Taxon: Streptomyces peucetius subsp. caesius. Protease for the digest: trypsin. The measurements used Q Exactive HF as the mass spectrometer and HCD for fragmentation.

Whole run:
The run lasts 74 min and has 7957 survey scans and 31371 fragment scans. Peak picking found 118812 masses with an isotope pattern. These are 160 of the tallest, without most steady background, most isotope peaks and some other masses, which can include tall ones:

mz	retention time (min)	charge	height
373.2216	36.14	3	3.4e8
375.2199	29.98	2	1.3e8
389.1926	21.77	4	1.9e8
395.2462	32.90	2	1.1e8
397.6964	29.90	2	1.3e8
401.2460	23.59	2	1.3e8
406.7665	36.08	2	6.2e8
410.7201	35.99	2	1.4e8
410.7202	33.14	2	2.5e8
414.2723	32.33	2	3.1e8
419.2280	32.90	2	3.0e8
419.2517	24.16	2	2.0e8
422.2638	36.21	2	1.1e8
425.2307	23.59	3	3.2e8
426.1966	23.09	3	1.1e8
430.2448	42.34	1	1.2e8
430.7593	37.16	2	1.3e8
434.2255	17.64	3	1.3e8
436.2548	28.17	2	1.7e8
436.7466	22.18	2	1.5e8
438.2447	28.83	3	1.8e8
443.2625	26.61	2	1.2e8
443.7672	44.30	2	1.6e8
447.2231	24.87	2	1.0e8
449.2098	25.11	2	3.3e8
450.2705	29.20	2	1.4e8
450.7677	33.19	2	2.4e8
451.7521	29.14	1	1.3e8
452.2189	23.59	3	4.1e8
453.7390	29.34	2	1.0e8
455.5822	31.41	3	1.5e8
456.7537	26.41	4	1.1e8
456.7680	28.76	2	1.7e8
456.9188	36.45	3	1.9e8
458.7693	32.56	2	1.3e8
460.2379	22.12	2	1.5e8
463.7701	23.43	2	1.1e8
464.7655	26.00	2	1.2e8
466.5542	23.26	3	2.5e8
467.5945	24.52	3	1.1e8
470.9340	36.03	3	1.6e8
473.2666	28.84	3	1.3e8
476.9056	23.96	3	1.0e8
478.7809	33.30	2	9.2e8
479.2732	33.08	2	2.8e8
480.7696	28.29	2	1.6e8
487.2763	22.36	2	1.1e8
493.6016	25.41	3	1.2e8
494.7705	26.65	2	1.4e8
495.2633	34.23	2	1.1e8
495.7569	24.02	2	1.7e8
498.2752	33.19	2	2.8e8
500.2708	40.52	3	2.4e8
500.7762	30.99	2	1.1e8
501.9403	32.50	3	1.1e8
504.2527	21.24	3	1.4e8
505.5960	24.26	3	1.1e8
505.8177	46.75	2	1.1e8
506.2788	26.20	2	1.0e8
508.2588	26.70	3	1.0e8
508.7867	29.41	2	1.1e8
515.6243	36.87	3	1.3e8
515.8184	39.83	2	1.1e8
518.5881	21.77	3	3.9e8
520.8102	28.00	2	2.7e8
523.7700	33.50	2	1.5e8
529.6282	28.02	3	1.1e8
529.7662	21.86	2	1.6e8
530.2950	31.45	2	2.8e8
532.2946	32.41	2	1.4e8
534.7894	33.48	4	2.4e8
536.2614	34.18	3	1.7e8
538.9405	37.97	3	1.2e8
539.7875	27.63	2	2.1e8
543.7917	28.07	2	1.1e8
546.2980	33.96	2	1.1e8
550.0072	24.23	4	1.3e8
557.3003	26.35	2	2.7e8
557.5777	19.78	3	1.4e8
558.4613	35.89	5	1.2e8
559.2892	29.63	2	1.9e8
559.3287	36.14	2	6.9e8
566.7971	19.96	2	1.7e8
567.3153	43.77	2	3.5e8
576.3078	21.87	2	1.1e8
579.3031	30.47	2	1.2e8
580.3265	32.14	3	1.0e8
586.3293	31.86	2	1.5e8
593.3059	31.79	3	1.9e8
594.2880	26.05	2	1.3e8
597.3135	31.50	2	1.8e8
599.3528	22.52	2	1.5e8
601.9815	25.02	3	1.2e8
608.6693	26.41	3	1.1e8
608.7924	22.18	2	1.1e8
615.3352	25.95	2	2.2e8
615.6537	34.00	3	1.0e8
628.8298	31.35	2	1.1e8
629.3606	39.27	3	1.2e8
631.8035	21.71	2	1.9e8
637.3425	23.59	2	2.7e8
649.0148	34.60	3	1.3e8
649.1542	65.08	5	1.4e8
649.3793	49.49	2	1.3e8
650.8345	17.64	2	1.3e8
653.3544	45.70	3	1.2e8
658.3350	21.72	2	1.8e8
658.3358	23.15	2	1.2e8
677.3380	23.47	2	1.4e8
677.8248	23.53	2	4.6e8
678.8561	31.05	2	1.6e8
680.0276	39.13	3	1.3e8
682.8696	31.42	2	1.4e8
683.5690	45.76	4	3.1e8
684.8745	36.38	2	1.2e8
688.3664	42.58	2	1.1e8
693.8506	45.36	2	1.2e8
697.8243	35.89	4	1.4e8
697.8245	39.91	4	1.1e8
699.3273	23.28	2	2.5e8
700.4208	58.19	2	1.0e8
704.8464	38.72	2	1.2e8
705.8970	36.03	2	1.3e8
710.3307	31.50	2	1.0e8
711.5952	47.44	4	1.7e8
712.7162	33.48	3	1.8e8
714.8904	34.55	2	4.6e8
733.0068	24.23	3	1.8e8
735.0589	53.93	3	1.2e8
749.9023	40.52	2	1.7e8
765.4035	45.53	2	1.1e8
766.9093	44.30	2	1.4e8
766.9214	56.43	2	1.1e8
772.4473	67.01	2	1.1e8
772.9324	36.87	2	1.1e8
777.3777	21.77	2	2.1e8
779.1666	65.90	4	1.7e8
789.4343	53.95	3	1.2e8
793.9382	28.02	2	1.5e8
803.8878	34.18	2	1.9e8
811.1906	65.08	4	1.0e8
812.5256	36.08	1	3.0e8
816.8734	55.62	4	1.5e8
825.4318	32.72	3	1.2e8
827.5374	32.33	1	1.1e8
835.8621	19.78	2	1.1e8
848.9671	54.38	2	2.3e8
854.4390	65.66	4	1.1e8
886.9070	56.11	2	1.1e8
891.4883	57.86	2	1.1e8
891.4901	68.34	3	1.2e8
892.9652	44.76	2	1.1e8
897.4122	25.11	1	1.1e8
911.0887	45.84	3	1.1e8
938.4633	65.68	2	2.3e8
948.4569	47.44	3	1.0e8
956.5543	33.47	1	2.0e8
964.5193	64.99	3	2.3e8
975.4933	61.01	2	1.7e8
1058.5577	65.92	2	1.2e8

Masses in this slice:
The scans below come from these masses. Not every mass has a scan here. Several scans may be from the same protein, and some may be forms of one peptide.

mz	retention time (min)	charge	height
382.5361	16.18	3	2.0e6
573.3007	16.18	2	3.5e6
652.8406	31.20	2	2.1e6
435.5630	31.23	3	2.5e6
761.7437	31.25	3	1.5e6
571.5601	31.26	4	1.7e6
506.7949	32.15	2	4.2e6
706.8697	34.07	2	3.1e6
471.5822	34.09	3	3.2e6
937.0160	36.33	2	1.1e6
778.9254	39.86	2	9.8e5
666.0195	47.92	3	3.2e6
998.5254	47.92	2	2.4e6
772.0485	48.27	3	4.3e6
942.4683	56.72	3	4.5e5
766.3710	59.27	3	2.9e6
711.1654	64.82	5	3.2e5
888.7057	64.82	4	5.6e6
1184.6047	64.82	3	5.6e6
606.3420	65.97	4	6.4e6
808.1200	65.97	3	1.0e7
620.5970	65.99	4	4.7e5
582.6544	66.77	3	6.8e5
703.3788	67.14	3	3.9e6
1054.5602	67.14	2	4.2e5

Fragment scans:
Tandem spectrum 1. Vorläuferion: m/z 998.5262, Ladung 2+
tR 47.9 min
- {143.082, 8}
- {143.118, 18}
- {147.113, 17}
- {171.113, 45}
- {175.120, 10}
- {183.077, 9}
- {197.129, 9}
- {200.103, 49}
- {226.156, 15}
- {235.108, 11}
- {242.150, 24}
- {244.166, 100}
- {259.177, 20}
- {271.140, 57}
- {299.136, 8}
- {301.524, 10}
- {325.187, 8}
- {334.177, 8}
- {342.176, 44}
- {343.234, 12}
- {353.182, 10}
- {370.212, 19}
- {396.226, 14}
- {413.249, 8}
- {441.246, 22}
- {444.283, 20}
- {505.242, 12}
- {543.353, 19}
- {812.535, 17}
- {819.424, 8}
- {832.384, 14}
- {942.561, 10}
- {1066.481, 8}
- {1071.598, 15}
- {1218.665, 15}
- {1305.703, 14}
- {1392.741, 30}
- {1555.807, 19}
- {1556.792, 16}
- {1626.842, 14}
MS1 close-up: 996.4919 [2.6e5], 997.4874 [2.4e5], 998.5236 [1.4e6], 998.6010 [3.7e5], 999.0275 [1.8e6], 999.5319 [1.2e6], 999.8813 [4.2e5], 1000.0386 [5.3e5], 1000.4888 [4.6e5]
Peak assignments:
- 147.11: y1
- 244.17: y2
- 343.23: y3
- 444.28: y4
- 543.35: y5
- 942.56: y9
- 1071.60: y10
- 1218.67: y11
- 1305.70: y12
- 1392.74: y13
- 1555.81: y14
- 1626.84: y15
- 171.11: b2
- 242.15: b3
- 370.21: b4
- 441.25: b5
- 226.16: y2-H2O
- 353.18: b4-NH3
- 143.12: a2
- 413.25: a5
- 143.08: internal AA
- 197.13: internal VP
- 200.10: internal AQ
- 235.11: internal AY
- 271.14: internal AAQ
- 342.18: internal AAQA
Proposed sequence: VAAQAYSSFEQATVVTVPK
Probability correct: 0.99

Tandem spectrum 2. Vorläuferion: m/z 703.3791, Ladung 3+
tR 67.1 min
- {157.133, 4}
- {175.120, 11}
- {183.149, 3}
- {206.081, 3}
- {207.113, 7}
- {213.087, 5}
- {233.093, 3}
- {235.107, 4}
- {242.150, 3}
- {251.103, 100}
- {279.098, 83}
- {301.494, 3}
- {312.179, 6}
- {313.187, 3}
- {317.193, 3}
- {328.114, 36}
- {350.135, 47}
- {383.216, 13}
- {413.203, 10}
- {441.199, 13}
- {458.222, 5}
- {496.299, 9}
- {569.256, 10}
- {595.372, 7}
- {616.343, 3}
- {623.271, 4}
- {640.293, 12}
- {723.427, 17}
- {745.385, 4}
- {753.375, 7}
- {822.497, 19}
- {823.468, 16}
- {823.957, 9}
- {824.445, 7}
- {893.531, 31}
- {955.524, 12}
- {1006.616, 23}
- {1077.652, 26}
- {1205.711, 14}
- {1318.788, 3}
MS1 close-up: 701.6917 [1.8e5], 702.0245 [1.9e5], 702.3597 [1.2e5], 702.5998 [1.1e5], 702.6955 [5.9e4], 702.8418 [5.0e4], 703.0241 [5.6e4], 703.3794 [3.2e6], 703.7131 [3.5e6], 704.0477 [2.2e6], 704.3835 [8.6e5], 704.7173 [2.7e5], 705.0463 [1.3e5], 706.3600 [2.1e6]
Peak assignments:
- 175.12: y1
- 312.18: y2
- 383.22: y3
- 496.30: y4
- 595.37: y5
- 723.43: y6
- 822.50: y7
- 893.53: y8
- 1006.62: y9
- 1077.65: y10
- 1205.71: y11
- 1318.79: y12
- 279.10: b2
- 350.14: b3
- 251.10: a2
- 207.11: internal YA-CO
- 213.09: internal PD
- 235.11: internal YA
- 242.15: internal LQ
- 313.19: internal LQA
- 328.11: internal PDD
- 441.20: internal LPDD
- 569.26: internal PDDLQ
- 640.29: internal PDDLQA
Proposed sequence: DYALPDDLQALAVQVLAHR
Probability correct: 0.99

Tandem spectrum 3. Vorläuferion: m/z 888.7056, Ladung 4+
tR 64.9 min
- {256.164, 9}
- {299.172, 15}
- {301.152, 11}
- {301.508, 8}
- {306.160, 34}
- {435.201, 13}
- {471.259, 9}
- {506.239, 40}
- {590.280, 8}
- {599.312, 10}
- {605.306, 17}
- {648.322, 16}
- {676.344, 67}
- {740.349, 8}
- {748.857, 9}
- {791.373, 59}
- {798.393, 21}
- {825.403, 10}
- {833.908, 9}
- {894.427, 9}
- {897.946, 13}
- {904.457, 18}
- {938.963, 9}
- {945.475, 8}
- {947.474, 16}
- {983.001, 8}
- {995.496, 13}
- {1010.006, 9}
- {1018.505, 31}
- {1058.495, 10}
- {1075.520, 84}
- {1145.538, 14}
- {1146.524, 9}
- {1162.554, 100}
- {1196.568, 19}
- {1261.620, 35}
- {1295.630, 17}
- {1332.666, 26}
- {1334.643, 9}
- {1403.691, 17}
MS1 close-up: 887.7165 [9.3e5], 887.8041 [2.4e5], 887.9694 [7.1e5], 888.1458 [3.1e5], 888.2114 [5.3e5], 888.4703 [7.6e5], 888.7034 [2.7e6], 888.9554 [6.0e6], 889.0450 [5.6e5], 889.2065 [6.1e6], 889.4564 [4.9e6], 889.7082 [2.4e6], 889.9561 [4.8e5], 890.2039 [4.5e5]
Peak assignments:
- 306.16: y2
- 435.20: y3
- 506.24: y4
- 605.31: y5
- 676.34: y6
- 791.37: y7
- 904.46: y8
- 1018.51: y9
- 1075.52: y10
- 1162.55: y11
- 1261.62: y12
- 1332.67: y13
- 1403.69: y14
- 471.26: b5
- 599.31: b6
- 995.50: b10
- 1196.57: b12
- 1295.63: b13
- 648.32: b13++
- 748.86: b15++
- 798.39: b16++
- 833.91: b17++
- 897.95: b18++
- 947.47: b19++
- 983.00: b20++
- 1058.50: y10-NH3
- 1145.54: y11-NH3
- 590.28: b12-NH3++
- 740.35: b15-NH3++
- 825.40: b17-NH3++
- 938.96: b19-NH3++
- 1010.01: b21-NH3++
- 256.16: internal AAL
- 299.17: internal VAQ
- 301.15: internal SNV
Proposed sequence: AATNLQSHATSNVSNVAQVAALAAVSGNLDAVAEMR
Probability correct: 0.99

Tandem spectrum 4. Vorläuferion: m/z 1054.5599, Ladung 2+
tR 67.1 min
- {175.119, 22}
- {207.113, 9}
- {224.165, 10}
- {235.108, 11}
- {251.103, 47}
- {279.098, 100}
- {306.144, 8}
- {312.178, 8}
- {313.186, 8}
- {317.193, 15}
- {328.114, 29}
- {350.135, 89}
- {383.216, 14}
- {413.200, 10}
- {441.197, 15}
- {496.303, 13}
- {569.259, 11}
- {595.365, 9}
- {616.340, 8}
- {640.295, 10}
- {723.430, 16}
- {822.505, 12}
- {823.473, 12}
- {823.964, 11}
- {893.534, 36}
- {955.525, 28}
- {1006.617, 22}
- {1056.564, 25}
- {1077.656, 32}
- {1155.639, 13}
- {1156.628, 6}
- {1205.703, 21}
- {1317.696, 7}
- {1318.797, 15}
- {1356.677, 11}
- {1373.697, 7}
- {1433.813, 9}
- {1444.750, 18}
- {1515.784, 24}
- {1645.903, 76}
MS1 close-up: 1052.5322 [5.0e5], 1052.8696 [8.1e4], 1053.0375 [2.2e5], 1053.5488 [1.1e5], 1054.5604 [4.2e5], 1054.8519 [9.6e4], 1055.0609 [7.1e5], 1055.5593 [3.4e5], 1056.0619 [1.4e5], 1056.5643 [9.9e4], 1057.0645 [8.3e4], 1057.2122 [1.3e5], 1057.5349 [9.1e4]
Same neutral mass as scan 2, at another charge and at about the same time. Shared peaks include that scan's y5, y6, y7, y8, y9, y10, y11 and y12.
Peak assignments:
- 175.12: y1
- 312.18: y2
- 383.22: y3
- 496.30: y4
- 595.37: y5
- 723.43: y6
- 822.51: y7
- 893.53: y8
- 1006.62: y9
- 1077.66: y10
- 1205.70: y11
- 1318.80: y12
- 1433.81: y13
- 1645.90: y15
- 279.10: b2
- 350.14: b3
- 251.10: a2
- 207.11: internal YA-CO
- 235.11: internal YA
- 313.19: internal LQA
- 328.11: internal PDD
- 441.20: internal LPDD
- 569.26: internal PDDLQ
- 640.30: internal PDDLQA
Proposed sequence: DYALPDDLQALAVQVLAHR
Probability correct: 0.99

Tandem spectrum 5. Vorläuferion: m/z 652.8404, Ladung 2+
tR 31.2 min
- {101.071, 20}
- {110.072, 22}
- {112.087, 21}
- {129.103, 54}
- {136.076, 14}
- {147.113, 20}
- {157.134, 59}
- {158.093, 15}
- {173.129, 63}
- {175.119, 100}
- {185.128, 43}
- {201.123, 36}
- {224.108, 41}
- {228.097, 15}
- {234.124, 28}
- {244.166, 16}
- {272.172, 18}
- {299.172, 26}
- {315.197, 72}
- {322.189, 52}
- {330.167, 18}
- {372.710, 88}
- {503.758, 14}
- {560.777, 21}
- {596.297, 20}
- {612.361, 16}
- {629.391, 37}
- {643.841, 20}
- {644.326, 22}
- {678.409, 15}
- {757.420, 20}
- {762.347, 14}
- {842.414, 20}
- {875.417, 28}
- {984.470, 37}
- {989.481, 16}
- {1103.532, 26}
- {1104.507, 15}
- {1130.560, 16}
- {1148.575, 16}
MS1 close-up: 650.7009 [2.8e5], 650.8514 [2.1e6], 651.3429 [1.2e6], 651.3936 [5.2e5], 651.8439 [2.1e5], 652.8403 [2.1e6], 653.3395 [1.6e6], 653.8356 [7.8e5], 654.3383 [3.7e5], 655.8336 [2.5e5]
Peak assignments:
- 175.12: y1
- 629.39: y5
- 315.20: y5++
- 372.71: y6++
- 503.76: y8++
- 560.78: y9++
- 596.30: y10++
- 185.13: b2
- 299.17: b3
- 1130.56: b10
- 158.09: y1-NH3
- 612.36: y5-NH3
- 842.41: y7-NH3
- 989.48: y8-NH3
- 1103.53: y9-NH3
- 157.13: a2
- 644.33: precursor-NH3++
- 112.09: immonium R-NH3
Proposed sequence: LANFDDANLRR
Probability correct: 0.99
From: Probable cell division protein WhiA (whiA, A0ABY6I3F5)

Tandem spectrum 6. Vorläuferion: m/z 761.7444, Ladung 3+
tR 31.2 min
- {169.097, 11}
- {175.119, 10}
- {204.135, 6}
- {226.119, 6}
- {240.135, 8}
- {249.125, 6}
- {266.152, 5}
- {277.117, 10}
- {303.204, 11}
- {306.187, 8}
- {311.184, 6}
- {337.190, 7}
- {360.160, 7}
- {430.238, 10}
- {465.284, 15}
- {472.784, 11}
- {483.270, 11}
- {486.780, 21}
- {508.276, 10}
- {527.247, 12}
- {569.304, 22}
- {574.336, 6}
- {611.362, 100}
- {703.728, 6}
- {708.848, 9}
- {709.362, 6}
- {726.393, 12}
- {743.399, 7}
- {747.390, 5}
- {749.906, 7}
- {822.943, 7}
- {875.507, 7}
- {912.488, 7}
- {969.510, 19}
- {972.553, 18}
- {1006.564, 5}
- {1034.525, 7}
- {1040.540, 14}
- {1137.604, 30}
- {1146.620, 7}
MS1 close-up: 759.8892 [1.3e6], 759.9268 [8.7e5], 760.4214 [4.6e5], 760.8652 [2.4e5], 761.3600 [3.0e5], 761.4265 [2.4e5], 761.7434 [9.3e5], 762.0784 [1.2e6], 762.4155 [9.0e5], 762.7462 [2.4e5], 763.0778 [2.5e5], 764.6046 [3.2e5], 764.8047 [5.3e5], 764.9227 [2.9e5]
Peak assignments:
- 204.14: y2
- 611.36: y6
- 306.19: y6++
- 726.39: y7
- 912.49: y9
- 969.51: y10
- 1040.54: y11
- 1137.60: y12
- 569.30: y12++
- 822.94: y17++
- 1006.56: y21++
- 1146.62: b12
- 709.36: y7-NH3
- 169.10: internal PA
- 226.12: internal PAG
- 240.14: internal PAA
- 266.15: internal PPA
- 311.18: internal PGR
- 337.19: internal PPAA
- 465.28: internal PPAAK
- 508.28: internal PPAEL
- 527.25: internal PAGSVD
Proposed sequence: SSPPAAKPPAELPAGSVDPGRPGK
Probability correct: 0.90

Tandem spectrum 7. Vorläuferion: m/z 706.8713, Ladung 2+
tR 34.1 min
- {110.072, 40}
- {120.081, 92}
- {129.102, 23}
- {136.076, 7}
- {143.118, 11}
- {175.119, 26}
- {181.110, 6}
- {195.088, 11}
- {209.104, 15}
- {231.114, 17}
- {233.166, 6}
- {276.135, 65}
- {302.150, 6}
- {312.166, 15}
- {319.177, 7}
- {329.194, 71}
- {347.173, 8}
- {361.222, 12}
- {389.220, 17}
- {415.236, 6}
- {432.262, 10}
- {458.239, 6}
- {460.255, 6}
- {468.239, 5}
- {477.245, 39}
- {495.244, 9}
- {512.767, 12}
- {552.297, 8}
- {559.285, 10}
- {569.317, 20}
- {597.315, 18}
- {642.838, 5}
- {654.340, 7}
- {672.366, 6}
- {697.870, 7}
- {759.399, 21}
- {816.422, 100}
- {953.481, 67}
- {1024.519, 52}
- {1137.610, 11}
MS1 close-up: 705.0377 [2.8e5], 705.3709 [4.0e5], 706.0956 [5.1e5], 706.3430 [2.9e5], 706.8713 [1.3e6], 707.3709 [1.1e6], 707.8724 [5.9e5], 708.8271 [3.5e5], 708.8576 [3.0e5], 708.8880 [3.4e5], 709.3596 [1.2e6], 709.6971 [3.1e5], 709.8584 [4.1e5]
Peak assignments:
- 175.12: y1
- 329.19: y3
- 458.24: y4
- 559.29: y5
- 672.37: y6
- 759.40: y7
- 816.42: y8
- 953.48: y9
- 477.25: y9++
- 1024.52: y10
- 512.77: y10++
- 1137.61: y11
- 642.84: y12++
- 276.14: b3
- 389.22: b4
- 460.26: b5
- 597.32: b6
- 654.34: b7
- 312.17: y3-NH3
- 468.24: y9-H2O++
- 361.22: a4
- 432.26: a5
- 569.32: a6
- 697.87: precursor-H2O++
- 181.11: internal AH-CO
- 195.09: internal HG
- 209.10: internal AH
- 110.07: immonium H
- 120.08: immonium F
Proposed sequence: GAFLAHGSLTEPGR
Probability correct: 0.99
From: Probable cell division protein WhiA (whiA, A0ABY6I3F5)

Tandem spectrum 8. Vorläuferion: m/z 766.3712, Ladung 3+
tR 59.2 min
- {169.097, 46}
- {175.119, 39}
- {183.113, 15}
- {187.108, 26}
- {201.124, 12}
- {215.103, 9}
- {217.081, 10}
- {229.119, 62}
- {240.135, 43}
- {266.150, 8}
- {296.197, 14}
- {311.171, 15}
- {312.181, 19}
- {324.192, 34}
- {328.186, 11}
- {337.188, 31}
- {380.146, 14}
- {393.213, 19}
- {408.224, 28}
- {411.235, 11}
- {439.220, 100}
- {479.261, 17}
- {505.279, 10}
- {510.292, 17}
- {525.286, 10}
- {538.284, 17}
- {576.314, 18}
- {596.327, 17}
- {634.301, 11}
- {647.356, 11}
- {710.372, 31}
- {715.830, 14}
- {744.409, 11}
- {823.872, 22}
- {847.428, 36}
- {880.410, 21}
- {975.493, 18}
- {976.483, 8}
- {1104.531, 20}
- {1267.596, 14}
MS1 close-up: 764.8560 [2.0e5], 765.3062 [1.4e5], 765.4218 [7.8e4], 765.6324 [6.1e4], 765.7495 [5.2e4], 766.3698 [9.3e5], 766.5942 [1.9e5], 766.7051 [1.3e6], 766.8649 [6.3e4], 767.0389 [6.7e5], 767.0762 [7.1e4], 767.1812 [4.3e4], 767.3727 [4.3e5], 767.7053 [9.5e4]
Peak assignments:
- 175.12: y1
- 312.18: y2
- 525.29: y4
- 596.33: y5
- 710.37: y6
- 847.43: y7
- 975.49: y8
- 1104.53: y9
- 1267.60: y10
- 634.30: y10++
- 715.83: y11++
- 823.87: y13++
- 880.41: y14++
- 324.19: b3
- 439.22: b4
- 538.28: b5
- 183.11: a2
- 296.20: a3
- 510.29: a5
- 187.11: internal DV-CO
- 201.12: internal LS
- 215.10: internal DV
- 217.08: internal SE
- 229.12: internal ID
- 328.19: internal VID
- 380.15: internal SEY
Proposed sequence: [Gln->pyro-Glu]-QVIDVLSEYYEQHNANVHR
Probability correct: 0.99

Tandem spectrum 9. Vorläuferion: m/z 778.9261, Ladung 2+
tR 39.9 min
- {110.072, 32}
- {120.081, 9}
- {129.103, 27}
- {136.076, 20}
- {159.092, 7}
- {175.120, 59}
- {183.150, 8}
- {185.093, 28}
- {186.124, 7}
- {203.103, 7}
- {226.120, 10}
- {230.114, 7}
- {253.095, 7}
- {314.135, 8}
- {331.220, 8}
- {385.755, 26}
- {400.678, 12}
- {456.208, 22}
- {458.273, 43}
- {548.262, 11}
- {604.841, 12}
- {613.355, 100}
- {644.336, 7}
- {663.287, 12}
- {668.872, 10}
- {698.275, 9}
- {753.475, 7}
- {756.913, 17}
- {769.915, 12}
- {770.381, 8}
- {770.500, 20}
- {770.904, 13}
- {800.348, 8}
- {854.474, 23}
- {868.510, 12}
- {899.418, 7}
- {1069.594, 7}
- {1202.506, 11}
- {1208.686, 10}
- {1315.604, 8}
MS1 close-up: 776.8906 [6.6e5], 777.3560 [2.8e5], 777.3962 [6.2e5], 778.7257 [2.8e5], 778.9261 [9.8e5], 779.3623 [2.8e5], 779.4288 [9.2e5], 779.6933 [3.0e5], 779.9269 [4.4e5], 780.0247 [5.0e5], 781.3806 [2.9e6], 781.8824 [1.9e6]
Peak assignments: no ion series assigned
Proposed sequence: none found
A peptide near this m/z would explain some peaks: WTLHGTGHMLGMDVHDC[Carbamidomethyl]AAAR (3+, m/z 779.36): y1 175.12, y5 548.26, y6 663.29, y7 800.35, y8 899.42, y11 1202.51

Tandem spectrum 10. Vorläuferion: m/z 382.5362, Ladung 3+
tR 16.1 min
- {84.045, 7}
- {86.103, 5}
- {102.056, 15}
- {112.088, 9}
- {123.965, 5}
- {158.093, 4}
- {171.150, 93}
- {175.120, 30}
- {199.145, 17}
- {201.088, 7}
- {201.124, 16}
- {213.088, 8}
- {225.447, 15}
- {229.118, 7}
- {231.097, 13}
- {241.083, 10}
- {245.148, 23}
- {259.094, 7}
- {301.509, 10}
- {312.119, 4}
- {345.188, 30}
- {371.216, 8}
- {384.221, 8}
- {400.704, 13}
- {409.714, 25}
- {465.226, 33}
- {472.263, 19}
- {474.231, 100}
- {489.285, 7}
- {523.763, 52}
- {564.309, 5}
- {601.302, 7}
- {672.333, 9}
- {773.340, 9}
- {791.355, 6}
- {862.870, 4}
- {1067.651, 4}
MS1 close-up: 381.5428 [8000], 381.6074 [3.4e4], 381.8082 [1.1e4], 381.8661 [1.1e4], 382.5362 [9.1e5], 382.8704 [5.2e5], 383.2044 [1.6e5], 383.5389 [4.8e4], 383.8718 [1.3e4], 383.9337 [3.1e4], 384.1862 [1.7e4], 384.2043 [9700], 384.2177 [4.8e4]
Peak assignments:
- 175.12: y1
- 489.29: y4
- 245.15: y4++
- 345.19: y6++
- 409.71: y7++
- 474.23: y8++
- 523.76: y9++
- 199.15: b2
- 158.09: y1-NH3
- 371.22: y3-NH3
- 472.26: y4-NH3
- 601.30: y5-NH3
- 672.33: y6-NH3
- 400.70: y7-H2O++
- 465.23: y8-H2O++
- 171.15: a2
- 201.09: internal EA
- 201.12: internal VE-CO
- 213.09: internal ET-H2O
- 229.12: internal VE
- 231.10: internal ET
- 241.08: internal EE-H2O
- 259.09: internal EE
- 84.05: immonium E-H2O
- 102.06: immonium E
- 112.09: immonium R-NH3
Proposed sequence: VVEEAETGRR
Probability correct: 0.99

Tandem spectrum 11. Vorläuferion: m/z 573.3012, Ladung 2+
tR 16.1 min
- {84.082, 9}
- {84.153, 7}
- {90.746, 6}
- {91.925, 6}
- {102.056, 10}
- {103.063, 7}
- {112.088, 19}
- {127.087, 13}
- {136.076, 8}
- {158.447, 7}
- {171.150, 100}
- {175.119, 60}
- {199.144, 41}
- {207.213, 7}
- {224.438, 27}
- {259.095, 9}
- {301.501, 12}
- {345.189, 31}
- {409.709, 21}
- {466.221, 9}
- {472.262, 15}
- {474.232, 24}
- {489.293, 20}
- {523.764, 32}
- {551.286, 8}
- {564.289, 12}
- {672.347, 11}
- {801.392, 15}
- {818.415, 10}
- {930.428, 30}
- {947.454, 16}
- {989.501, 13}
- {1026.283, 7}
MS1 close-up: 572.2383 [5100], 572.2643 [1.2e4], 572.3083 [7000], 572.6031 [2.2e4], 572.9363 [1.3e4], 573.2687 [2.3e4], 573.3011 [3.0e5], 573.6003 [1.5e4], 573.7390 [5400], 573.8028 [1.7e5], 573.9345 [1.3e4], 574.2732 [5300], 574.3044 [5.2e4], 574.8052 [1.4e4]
The same neutral mass as scan 10, at another charge and at about the same time. The peaks in common include that scan's b2, y1, y4, y6++, y7++, y8++ and y9++.
Peak assignments:
- 175.12: y1
- 489.29: y4
- 345.19: y6++
- 818.42: y7
- 409.71: y7++
- 947.45: y8
- 474.23: y8++
- 523.76: y9++
- 199.14: b2
- 472.26: y4-NH3
- 672.35: y6-NH3
- 801.39: y7-NH3
- 930.43: y8-NH3
- 171.15: a2
- 564.29: precursor-H2O++
- 259.10: internal EE
- 102.06: immonium E
- 112.09: immonium R-NH3
Proposed sequence: VVEEAETGRR
Probability correct: 0.99

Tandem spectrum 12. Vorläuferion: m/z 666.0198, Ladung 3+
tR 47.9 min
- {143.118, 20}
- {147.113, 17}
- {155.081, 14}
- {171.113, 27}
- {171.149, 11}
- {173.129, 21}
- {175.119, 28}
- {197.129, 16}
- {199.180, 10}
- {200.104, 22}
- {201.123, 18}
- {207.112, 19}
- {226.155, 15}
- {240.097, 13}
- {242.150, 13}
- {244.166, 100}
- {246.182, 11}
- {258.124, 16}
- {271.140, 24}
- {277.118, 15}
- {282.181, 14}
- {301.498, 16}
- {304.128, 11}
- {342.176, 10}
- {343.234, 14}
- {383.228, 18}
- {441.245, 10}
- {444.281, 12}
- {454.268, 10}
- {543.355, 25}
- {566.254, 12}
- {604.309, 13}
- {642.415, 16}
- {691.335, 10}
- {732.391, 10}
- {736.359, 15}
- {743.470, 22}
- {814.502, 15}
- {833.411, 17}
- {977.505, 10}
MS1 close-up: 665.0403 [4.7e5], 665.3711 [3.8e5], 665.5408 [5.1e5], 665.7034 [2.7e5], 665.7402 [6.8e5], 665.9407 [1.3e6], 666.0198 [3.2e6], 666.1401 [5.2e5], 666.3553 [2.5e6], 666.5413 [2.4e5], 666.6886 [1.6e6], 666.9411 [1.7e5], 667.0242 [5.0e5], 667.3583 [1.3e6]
Same neutral mass as scan 1, in a different charge state and at about the same time. Recurring here: scan 1's b2, b3, b5, y1, y2, y3, y4 and y5.
Peak assignments:
- 147.11: y1
- 244.17: y2
- 343.23: y3
- 444.28: y4
- 543.36: y5
- 642.42: y6
- 743.47: y7
- 814.50: y8
- 171.11: b2
- 242.15: b3
- 441.25: b5
- 604.31: b6
- 691.34: b7
- 226.16: y2-H2O
- 143.12: a2
- 173.13: internal TV-CO
- 197.13: internal VP
- 200.10: internal AQ
- 201.12: internal TV
- 271.14: internal AAQ
- 277.12: internal FE
- 342.18: internal AAQA
Proposed sequence: VAAQAYSSFEQATVVTVPK
Probability correct: 0.99

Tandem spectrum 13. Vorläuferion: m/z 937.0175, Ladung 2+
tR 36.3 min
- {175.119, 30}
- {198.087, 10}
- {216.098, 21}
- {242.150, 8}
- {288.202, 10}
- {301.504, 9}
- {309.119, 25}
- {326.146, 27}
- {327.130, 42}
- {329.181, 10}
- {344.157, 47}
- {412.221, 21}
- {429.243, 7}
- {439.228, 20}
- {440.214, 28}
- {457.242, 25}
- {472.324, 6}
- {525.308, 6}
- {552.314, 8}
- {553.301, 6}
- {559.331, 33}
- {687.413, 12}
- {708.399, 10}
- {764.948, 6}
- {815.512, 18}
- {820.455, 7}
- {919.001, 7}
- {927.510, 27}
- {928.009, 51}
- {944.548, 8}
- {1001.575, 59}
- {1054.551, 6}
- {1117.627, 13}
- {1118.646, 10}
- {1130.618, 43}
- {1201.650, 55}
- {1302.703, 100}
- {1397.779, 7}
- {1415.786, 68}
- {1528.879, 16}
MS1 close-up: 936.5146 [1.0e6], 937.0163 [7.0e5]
Peak assignments: no ion series assigned
Proposed sequence: not identified

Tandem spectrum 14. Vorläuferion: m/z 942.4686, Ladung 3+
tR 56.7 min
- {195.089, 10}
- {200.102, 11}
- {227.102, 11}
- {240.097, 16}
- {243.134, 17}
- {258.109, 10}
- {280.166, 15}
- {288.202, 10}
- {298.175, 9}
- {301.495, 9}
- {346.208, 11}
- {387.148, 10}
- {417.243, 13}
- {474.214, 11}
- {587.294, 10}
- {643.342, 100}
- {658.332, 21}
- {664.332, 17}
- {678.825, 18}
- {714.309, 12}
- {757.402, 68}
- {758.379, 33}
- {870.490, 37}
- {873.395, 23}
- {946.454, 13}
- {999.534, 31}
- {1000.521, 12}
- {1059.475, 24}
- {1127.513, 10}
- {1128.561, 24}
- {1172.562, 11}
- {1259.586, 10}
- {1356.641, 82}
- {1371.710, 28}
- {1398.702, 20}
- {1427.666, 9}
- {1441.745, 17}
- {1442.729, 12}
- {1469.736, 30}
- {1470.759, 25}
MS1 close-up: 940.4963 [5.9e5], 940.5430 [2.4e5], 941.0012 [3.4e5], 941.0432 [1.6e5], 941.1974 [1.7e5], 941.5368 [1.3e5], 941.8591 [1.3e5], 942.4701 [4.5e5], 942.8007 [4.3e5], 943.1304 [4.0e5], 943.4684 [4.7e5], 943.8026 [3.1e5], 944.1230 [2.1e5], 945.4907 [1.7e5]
Peak assignments:
- 346.21: y3
- 417.24: y4
- 643.34: y6
- 758.38: y7
- 873.40: y8
- 1059.48: y9
- 1172.56: y10
- 1259.59: y11
- 1356.64: y12
- 678.83: y12++
- 1427.67: y13
- 474.21: b4
- 587.29: b5
- 658.33: b6
- 757.40: b7
- 870.49: b8
- 999.53: b9
- 1128.56: b10
- 664.33: b12++
- 1398.70: b13
- 1469.74: b14
- 1441.75: a14
- 200.10: internal QA
- 227.10: internal PE
- 240.10: internal EQ-H2O
- 243.13: internal LE
- 258.11: internal EQ
- 280.17: internal PSL-H2O
- 298.18: internal PSL
- 387.15: internal EEQ
- 714.31: internal PSLWDD
Proposed sequence: MRADIAVLEEQAAAPSLWDDPEAAQK
Probability correct: 0.99

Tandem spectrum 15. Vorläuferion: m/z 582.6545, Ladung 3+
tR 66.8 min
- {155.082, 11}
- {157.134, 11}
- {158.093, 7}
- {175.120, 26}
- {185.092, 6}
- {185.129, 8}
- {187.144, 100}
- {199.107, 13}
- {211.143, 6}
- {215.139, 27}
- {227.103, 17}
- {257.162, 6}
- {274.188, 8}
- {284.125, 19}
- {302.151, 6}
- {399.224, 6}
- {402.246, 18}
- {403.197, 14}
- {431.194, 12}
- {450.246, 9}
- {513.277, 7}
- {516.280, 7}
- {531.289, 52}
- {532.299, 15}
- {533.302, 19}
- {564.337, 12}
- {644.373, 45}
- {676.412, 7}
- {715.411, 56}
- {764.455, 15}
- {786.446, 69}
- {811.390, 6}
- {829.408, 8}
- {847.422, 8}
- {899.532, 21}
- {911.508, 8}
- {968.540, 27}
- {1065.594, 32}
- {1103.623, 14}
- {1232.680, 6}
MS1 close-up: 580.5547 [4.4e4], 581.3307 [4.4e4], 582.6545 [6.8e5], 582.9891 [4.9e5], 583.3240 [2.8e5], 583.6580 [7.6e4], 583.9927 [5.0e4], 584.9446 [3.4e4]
Peak assignments:
- 175.12: y1
- 274.19: y2
- 402.25: y3
- 531.29: y4
- 644.37: y5
- 715.41: y6
- 786.45: y7
- 899.53: y8
- 1103.62: y10
- 215.14: b2
- 847.42: b8
- 158.09: y1-NH3
- 257.16: y2-NH3
- 513.28: y4-H2O
- 399.22: b4-H2O
- 829.41: b8-H2O
- 187.14: a2
- 157.13: internal LA-CO
- 185.13: internal LA
- 199.11: internal TP
- 227.10: internal PE
- 284.13: internal PEG
- 431.19: internal PEGF
Proposed sequence: TITTPEGFLAALEQVR
Probability correct: 0.99

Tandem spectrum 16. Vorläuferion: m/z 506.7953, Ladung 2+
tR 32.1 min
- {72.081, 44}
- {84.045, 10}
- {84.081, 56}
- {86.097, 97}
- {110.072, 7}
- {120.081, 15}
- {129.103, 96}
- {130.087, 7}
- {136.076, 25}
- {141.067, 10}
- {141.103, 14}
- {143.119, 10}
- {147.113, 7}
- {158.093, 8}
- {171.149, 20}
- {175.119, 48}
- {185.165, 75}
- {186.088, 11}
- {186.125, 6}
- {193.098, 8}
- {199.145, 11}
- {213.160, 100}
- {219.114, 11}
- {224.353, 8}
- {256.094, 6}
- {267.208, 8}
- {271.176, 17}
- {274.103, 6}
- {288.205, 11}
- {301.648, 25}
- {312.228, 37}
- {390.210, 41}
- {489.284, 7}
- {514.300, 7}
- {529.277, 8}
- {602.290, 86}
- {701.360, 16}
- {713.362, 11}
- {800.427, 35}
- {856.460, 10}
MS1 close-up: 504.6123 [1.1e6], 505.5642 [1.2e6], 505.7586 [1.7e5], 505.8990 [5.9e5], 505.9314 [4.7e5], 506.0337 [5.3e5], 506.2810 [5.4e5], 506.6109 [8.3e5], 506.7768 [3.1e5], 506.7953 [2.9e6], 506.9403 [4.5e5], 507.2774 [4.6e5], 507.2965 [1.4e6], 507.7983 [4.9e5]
Peak assignments:
- 175.12: y1
- 390.21: y4
- 602.29: y6
- 301.65: y6++
- 701.36: y7
- 800.43: y8
- 213.16: b2
- 312.23: b3
- 158.09: y1-NH3
- 185.17: a2
- 171.15: internal VV-CO
- 199.15: internal VV
- 72.08: immonium V
- 86.10: immonium L/I
Proposed sequence: LVVVPDGASR
Probability correct: 0.99

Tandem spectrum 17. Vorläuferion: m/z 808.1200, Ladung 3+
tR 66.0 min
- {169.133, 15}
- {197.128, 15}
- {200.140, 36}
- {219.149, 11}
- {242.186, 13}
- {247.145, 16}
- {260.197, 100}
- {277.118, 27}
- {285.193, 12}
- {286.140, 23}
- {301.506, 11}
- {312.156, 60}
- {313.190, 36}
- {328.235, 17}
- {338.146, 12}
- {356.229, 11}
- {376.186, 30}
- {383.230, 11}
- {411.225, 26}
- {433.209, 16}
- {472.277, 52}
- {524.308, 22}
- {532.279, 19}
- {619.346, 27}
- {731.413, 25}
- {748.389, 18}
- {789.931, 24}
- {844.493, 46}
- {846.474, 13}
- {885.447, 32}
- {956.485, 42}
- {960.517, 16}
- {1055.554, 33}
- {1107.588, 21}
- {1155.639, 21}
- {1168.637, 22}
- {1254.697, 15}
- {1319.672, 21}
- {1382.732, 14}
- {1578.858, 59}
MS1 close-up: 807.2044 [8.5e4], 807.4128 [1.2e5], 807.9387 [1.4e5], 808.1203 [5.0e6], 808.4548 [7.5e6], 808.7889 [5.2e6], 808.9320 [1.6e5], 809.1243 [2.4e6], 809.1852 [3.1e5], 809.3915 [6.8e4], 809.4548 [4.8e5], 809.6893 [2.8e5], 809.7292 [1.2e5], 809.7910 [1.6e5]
Peak assignments:
- 260.20: y2
- 472.28: y4
- 619.35: y5
- 748.39: y6
- 885.45: y7
- 956.49: y8
- 1055.55: y9
- 1168.64: y10
- 1382.73: y12
- 1578.86: y14
- 789.93: y14++
- 846.47: y15++
- 200.14: b2
- 356.23: b4
- 731.41: b7
- 844.49: b8
- 1155.64: b11
- 242.19: y2-H2O
- 328.24: a4
- 169.13: internal PV-CO
- 197.13: internal PV
- 219.15: internal FV-CO
- 247.15: internal FV
- 277.12: internal EF
- 285.19: internal KGV
- 286.14: internal GVE
- 312.16: internal PVD
- 338.15: internal AHE
- 376.19: internal VEF
- 411.23: internal PVDV
- 433.21: internal GVEF
- 524.31: internal PVDVL
Proposed sequence: AKGVEFVLPVDVLVAHEFPDLK
Probability correct: 0.99

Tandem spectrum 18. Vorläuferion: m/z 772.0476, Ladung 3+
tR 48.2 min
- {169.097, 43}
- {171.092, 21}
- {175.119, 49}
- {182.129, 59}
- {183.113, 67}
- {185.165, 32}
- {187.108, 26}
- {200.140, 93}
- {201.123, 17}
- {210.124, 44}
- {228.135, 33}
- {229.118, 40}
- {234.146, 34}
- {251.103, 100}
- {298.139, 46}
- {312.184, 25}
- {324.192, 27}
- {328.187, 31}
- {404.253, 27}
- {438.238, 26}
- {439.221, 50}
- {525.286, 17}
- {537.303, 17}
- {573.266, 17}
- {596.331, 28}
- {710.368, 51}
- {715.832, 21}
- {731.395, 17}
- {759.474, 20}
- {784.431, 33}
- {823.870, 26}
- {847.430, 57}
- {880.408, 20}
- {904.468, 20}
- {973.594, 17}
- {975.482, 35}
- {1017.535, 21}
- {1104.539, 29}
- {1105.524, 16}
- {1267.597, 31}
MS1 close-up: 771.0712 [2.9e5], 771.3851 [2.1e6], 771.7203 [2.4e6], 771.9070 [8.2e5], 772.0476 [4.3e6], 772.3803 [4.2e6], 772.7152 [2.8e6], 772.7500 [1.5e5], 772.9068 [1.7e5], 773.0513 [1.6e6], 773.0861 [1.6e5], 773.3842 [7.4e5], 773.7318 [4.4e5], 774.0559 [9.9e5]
Against scan 8, this peptide measures about 17.03 Da heavier. Shared peaks include that scan's y6, y7, y8, y9, y10, y11++, y13++ and y14++.
Peak assignments:
- 175.12: y1
- 312.18: y2
- 525.29: y4
- 596.33: y5
- 710.37: y6
- 847.43: y7
- 975.48: y8
- 1104.54: y9
- 1267.60: y10
- 715.83: y11++
- 823.87: y13++
- 880.41: y14++
- 228.14: b2
- 210.12: b2-H2O
- 324.19: b3-NH3
- 438.24: b4-H2O
- 439.22: b4-NH3
- 537.30: b5-H2O
- 200.14: a2
- 183.11: internal LS-H2O
- 201.12: internal LS
- 229.12: internal ID
- 328.19: internal VID
Proposed sequence: QVIDVLSEYYEQHNANVHR
Probability correct: 0.99

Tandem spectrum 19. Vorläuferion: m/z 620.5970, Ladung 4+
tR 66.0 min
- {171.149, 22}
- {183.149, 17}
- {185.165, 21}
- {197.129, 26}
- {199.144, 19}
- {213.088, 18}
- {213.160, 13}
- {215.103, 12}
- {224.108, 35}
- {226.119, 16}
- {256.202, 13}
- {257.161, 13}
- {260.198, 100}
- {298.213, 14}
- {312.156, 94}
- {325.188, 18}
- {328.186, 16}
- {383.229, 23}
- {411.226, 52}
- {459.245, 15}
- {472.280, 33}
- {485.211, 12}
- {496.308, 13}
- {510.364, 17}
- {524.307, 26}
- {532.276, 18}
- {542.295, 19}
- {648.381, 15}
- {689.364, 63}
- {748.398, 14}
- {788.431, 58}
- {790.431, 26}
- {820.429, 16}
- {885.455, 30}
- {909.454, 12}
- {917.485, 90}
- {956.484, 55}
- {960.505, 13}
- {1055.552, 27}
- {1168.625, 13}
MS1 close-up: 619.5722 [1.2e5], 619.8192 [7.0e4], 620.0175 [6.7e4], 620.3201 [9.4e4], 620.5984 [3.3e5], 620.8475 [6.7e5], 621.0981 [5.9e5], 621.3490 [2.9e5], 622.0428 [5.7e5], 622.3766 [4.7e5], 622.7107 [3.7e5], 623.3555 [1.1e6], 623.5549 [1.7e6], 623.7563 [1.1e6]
Peak assignments:
- 260.20: y2
- 472.28: y4
- 748.40: y6
- 885.46: y7
- 956.48: y8
- 1055.55: y9
- 1168.63: y10
- 257.16: b2
- 542.30: b5
- 689.36: b6
- 788.43: b7
- 312.16: internal PVD
- 328.19: internal DVL
- 411.23: internal PVDV
- 524.31: internal PVDVL
Proposed sequence: [Carbamidomethyl]-AKGVEFVLPVDVLVAHEFPDLK
Probability correct: 0.35
Alternatives: AK[Carbamidomethyl]GVEFVLPVDVLVAHEFPDLK - 0.35
The site of the modification is ambiguous.

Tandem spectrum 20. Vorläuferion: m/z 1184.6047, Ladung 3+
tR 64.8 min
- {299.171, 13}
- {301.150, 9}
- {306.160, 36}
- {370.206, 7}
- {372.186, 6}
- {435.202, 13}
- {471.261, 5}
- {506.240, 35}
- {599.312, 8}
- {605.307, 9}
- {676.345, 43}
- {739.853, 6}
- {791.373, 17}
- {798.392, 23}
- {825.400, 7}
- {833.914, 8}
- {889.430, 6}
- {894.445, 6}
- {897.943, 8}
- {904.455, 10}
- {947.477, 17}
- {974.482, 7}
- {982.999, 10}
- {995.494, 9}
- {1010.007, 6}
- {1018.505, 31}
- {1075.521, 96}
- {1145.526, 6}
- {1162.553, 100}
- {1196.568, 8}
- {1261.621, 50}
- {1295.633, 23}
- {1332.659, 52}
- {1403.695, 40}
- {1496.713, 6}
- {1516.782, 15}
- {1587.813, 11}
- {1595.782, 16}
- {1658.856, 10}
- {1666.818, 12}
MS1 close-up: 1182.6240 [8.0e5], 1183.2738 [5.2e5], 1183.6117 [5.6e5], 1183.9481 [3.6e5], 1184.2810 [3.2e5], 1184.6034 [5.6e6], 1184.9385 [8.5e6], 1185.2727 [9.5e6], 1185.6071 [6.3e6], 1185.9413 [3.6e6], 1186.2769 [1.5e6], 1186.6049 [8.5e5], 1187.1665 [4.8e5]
Same neutral mass as scan 3, at another charge and at about the same time. Recurring here: scan 3's y7, y8, y9, y10, y11, y12, y13 and y14.
Peak assignments:
- 306.16: y2
- 435.20: y3
- 506.24: y4
- 605.31: y5
- 676.35: y6
- 791.37: y7
- 904.46: y8
- 1018.51: y9
- 1075.52: y10
- 1162.55: y11
- 1261.62: y12
- 1332.66: y13
- 1403.70: y14
- 1516.78: y15
- 1587.81: y16
- 1658.86: y17
- 471.26: b5
- 599.31: b6
- 894.45: b9
- 995.49: b10
- 1196.57: b12
- 1295.63: b13
- 1496.71: b15
- 1595.78: b16
- 798.39: b16++
- 1666.82: b17
- 833.91: b17++
- 897.94: b18++
- 947.48: b19++
- 983.00: b20++
- 1145.53: y11-NH3
- 739.85: b15-H2O++
- 825.40: b17-NH3++
- 889.43: b18-NH3++
- 974.48: b20-NH3++
- 1010.01: b21-NH3++
- 299.17: internal VAQ
- 301.15: internal SNV
- 370.21: internal AQVA
- 372.19: internal SNVA
Proposed sequence: AATNLQSHATSNVSNVAQVAALAAVSGNLDAVAEMR
Probability correct: 0.99

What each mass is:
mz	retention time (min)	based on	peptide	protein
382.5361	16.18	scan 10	VVEEAETGRR	-
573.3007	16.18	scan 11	VVEEAETGRR	-
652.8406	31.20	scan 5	LANFDDANLRR	whiA
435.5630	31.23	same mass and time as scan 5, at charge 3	LANFDDANLRR	whiA
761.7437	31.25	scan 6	SSPPAAKPPAELPAGSVDPGRPGK	-
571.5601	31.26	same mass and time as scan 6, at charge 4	SSPPAAKPPAELPAGSVDPGRPGK	-
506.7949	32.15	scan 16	LVVVPDGASR	-
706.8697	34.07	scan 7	GAFLAHGSLTEPGR	whiA
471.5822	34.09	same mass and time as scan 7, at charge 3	GAFLAHGSLTEPGR	whiA
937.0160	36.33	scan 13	unknown	-
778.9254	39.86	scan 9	unknown	-
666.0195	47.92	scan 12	VAAQAYSSFEQATVVTVPK	-
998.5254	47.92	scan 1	VAAQAYSSFEQATVVTVPK	-
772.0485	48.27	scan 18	QVIDVLSEYYEQHNANVHR	-
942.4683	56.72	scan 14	MRADIAVLEEQAAAPSLWDDPEAAQK	-
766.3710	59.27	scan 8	[Gln->pyro-Glu]-QVIDVLSEYYEQHNANVHR	-
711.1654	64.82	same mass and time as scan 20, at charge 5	AATNLQSHATSNVSNVAQVAALAAVSGNLDAVAEMR	-
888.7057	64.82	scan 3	AATNLQSHATSNVSNVAQVAALAAVSGNLDAVAEMR	-
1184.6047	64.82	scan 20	AATNLQSHATSNVSNVAQVAALAAVSGNLDAVAEMR	-
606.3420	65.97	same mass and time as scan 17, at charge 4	AKGVEFVLPVDVLVAHEFPDLK	-
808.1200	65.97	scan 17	AKGVEFVLPVDVLVAHEFPDLK	-
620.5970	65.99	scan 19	[Carbamidomethyl]-AKGVEFVLPVDVLVAHEFPDLK (only a guess)	-
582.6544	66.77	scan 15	TITTPEGFLAALEQVR	-
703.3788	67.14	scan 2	DYALPDDLQALAVQVLAHR	-
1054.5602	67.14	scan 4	DYALPDDLQALAVQVLAHR	-

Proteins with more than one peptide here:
- Scans 5 and 7: 2 peptides of Probable cell division protein WhiA (whiA, A0ABY6I3F5). These scans cover residues 132-145 and 224-234 of its 329 residues.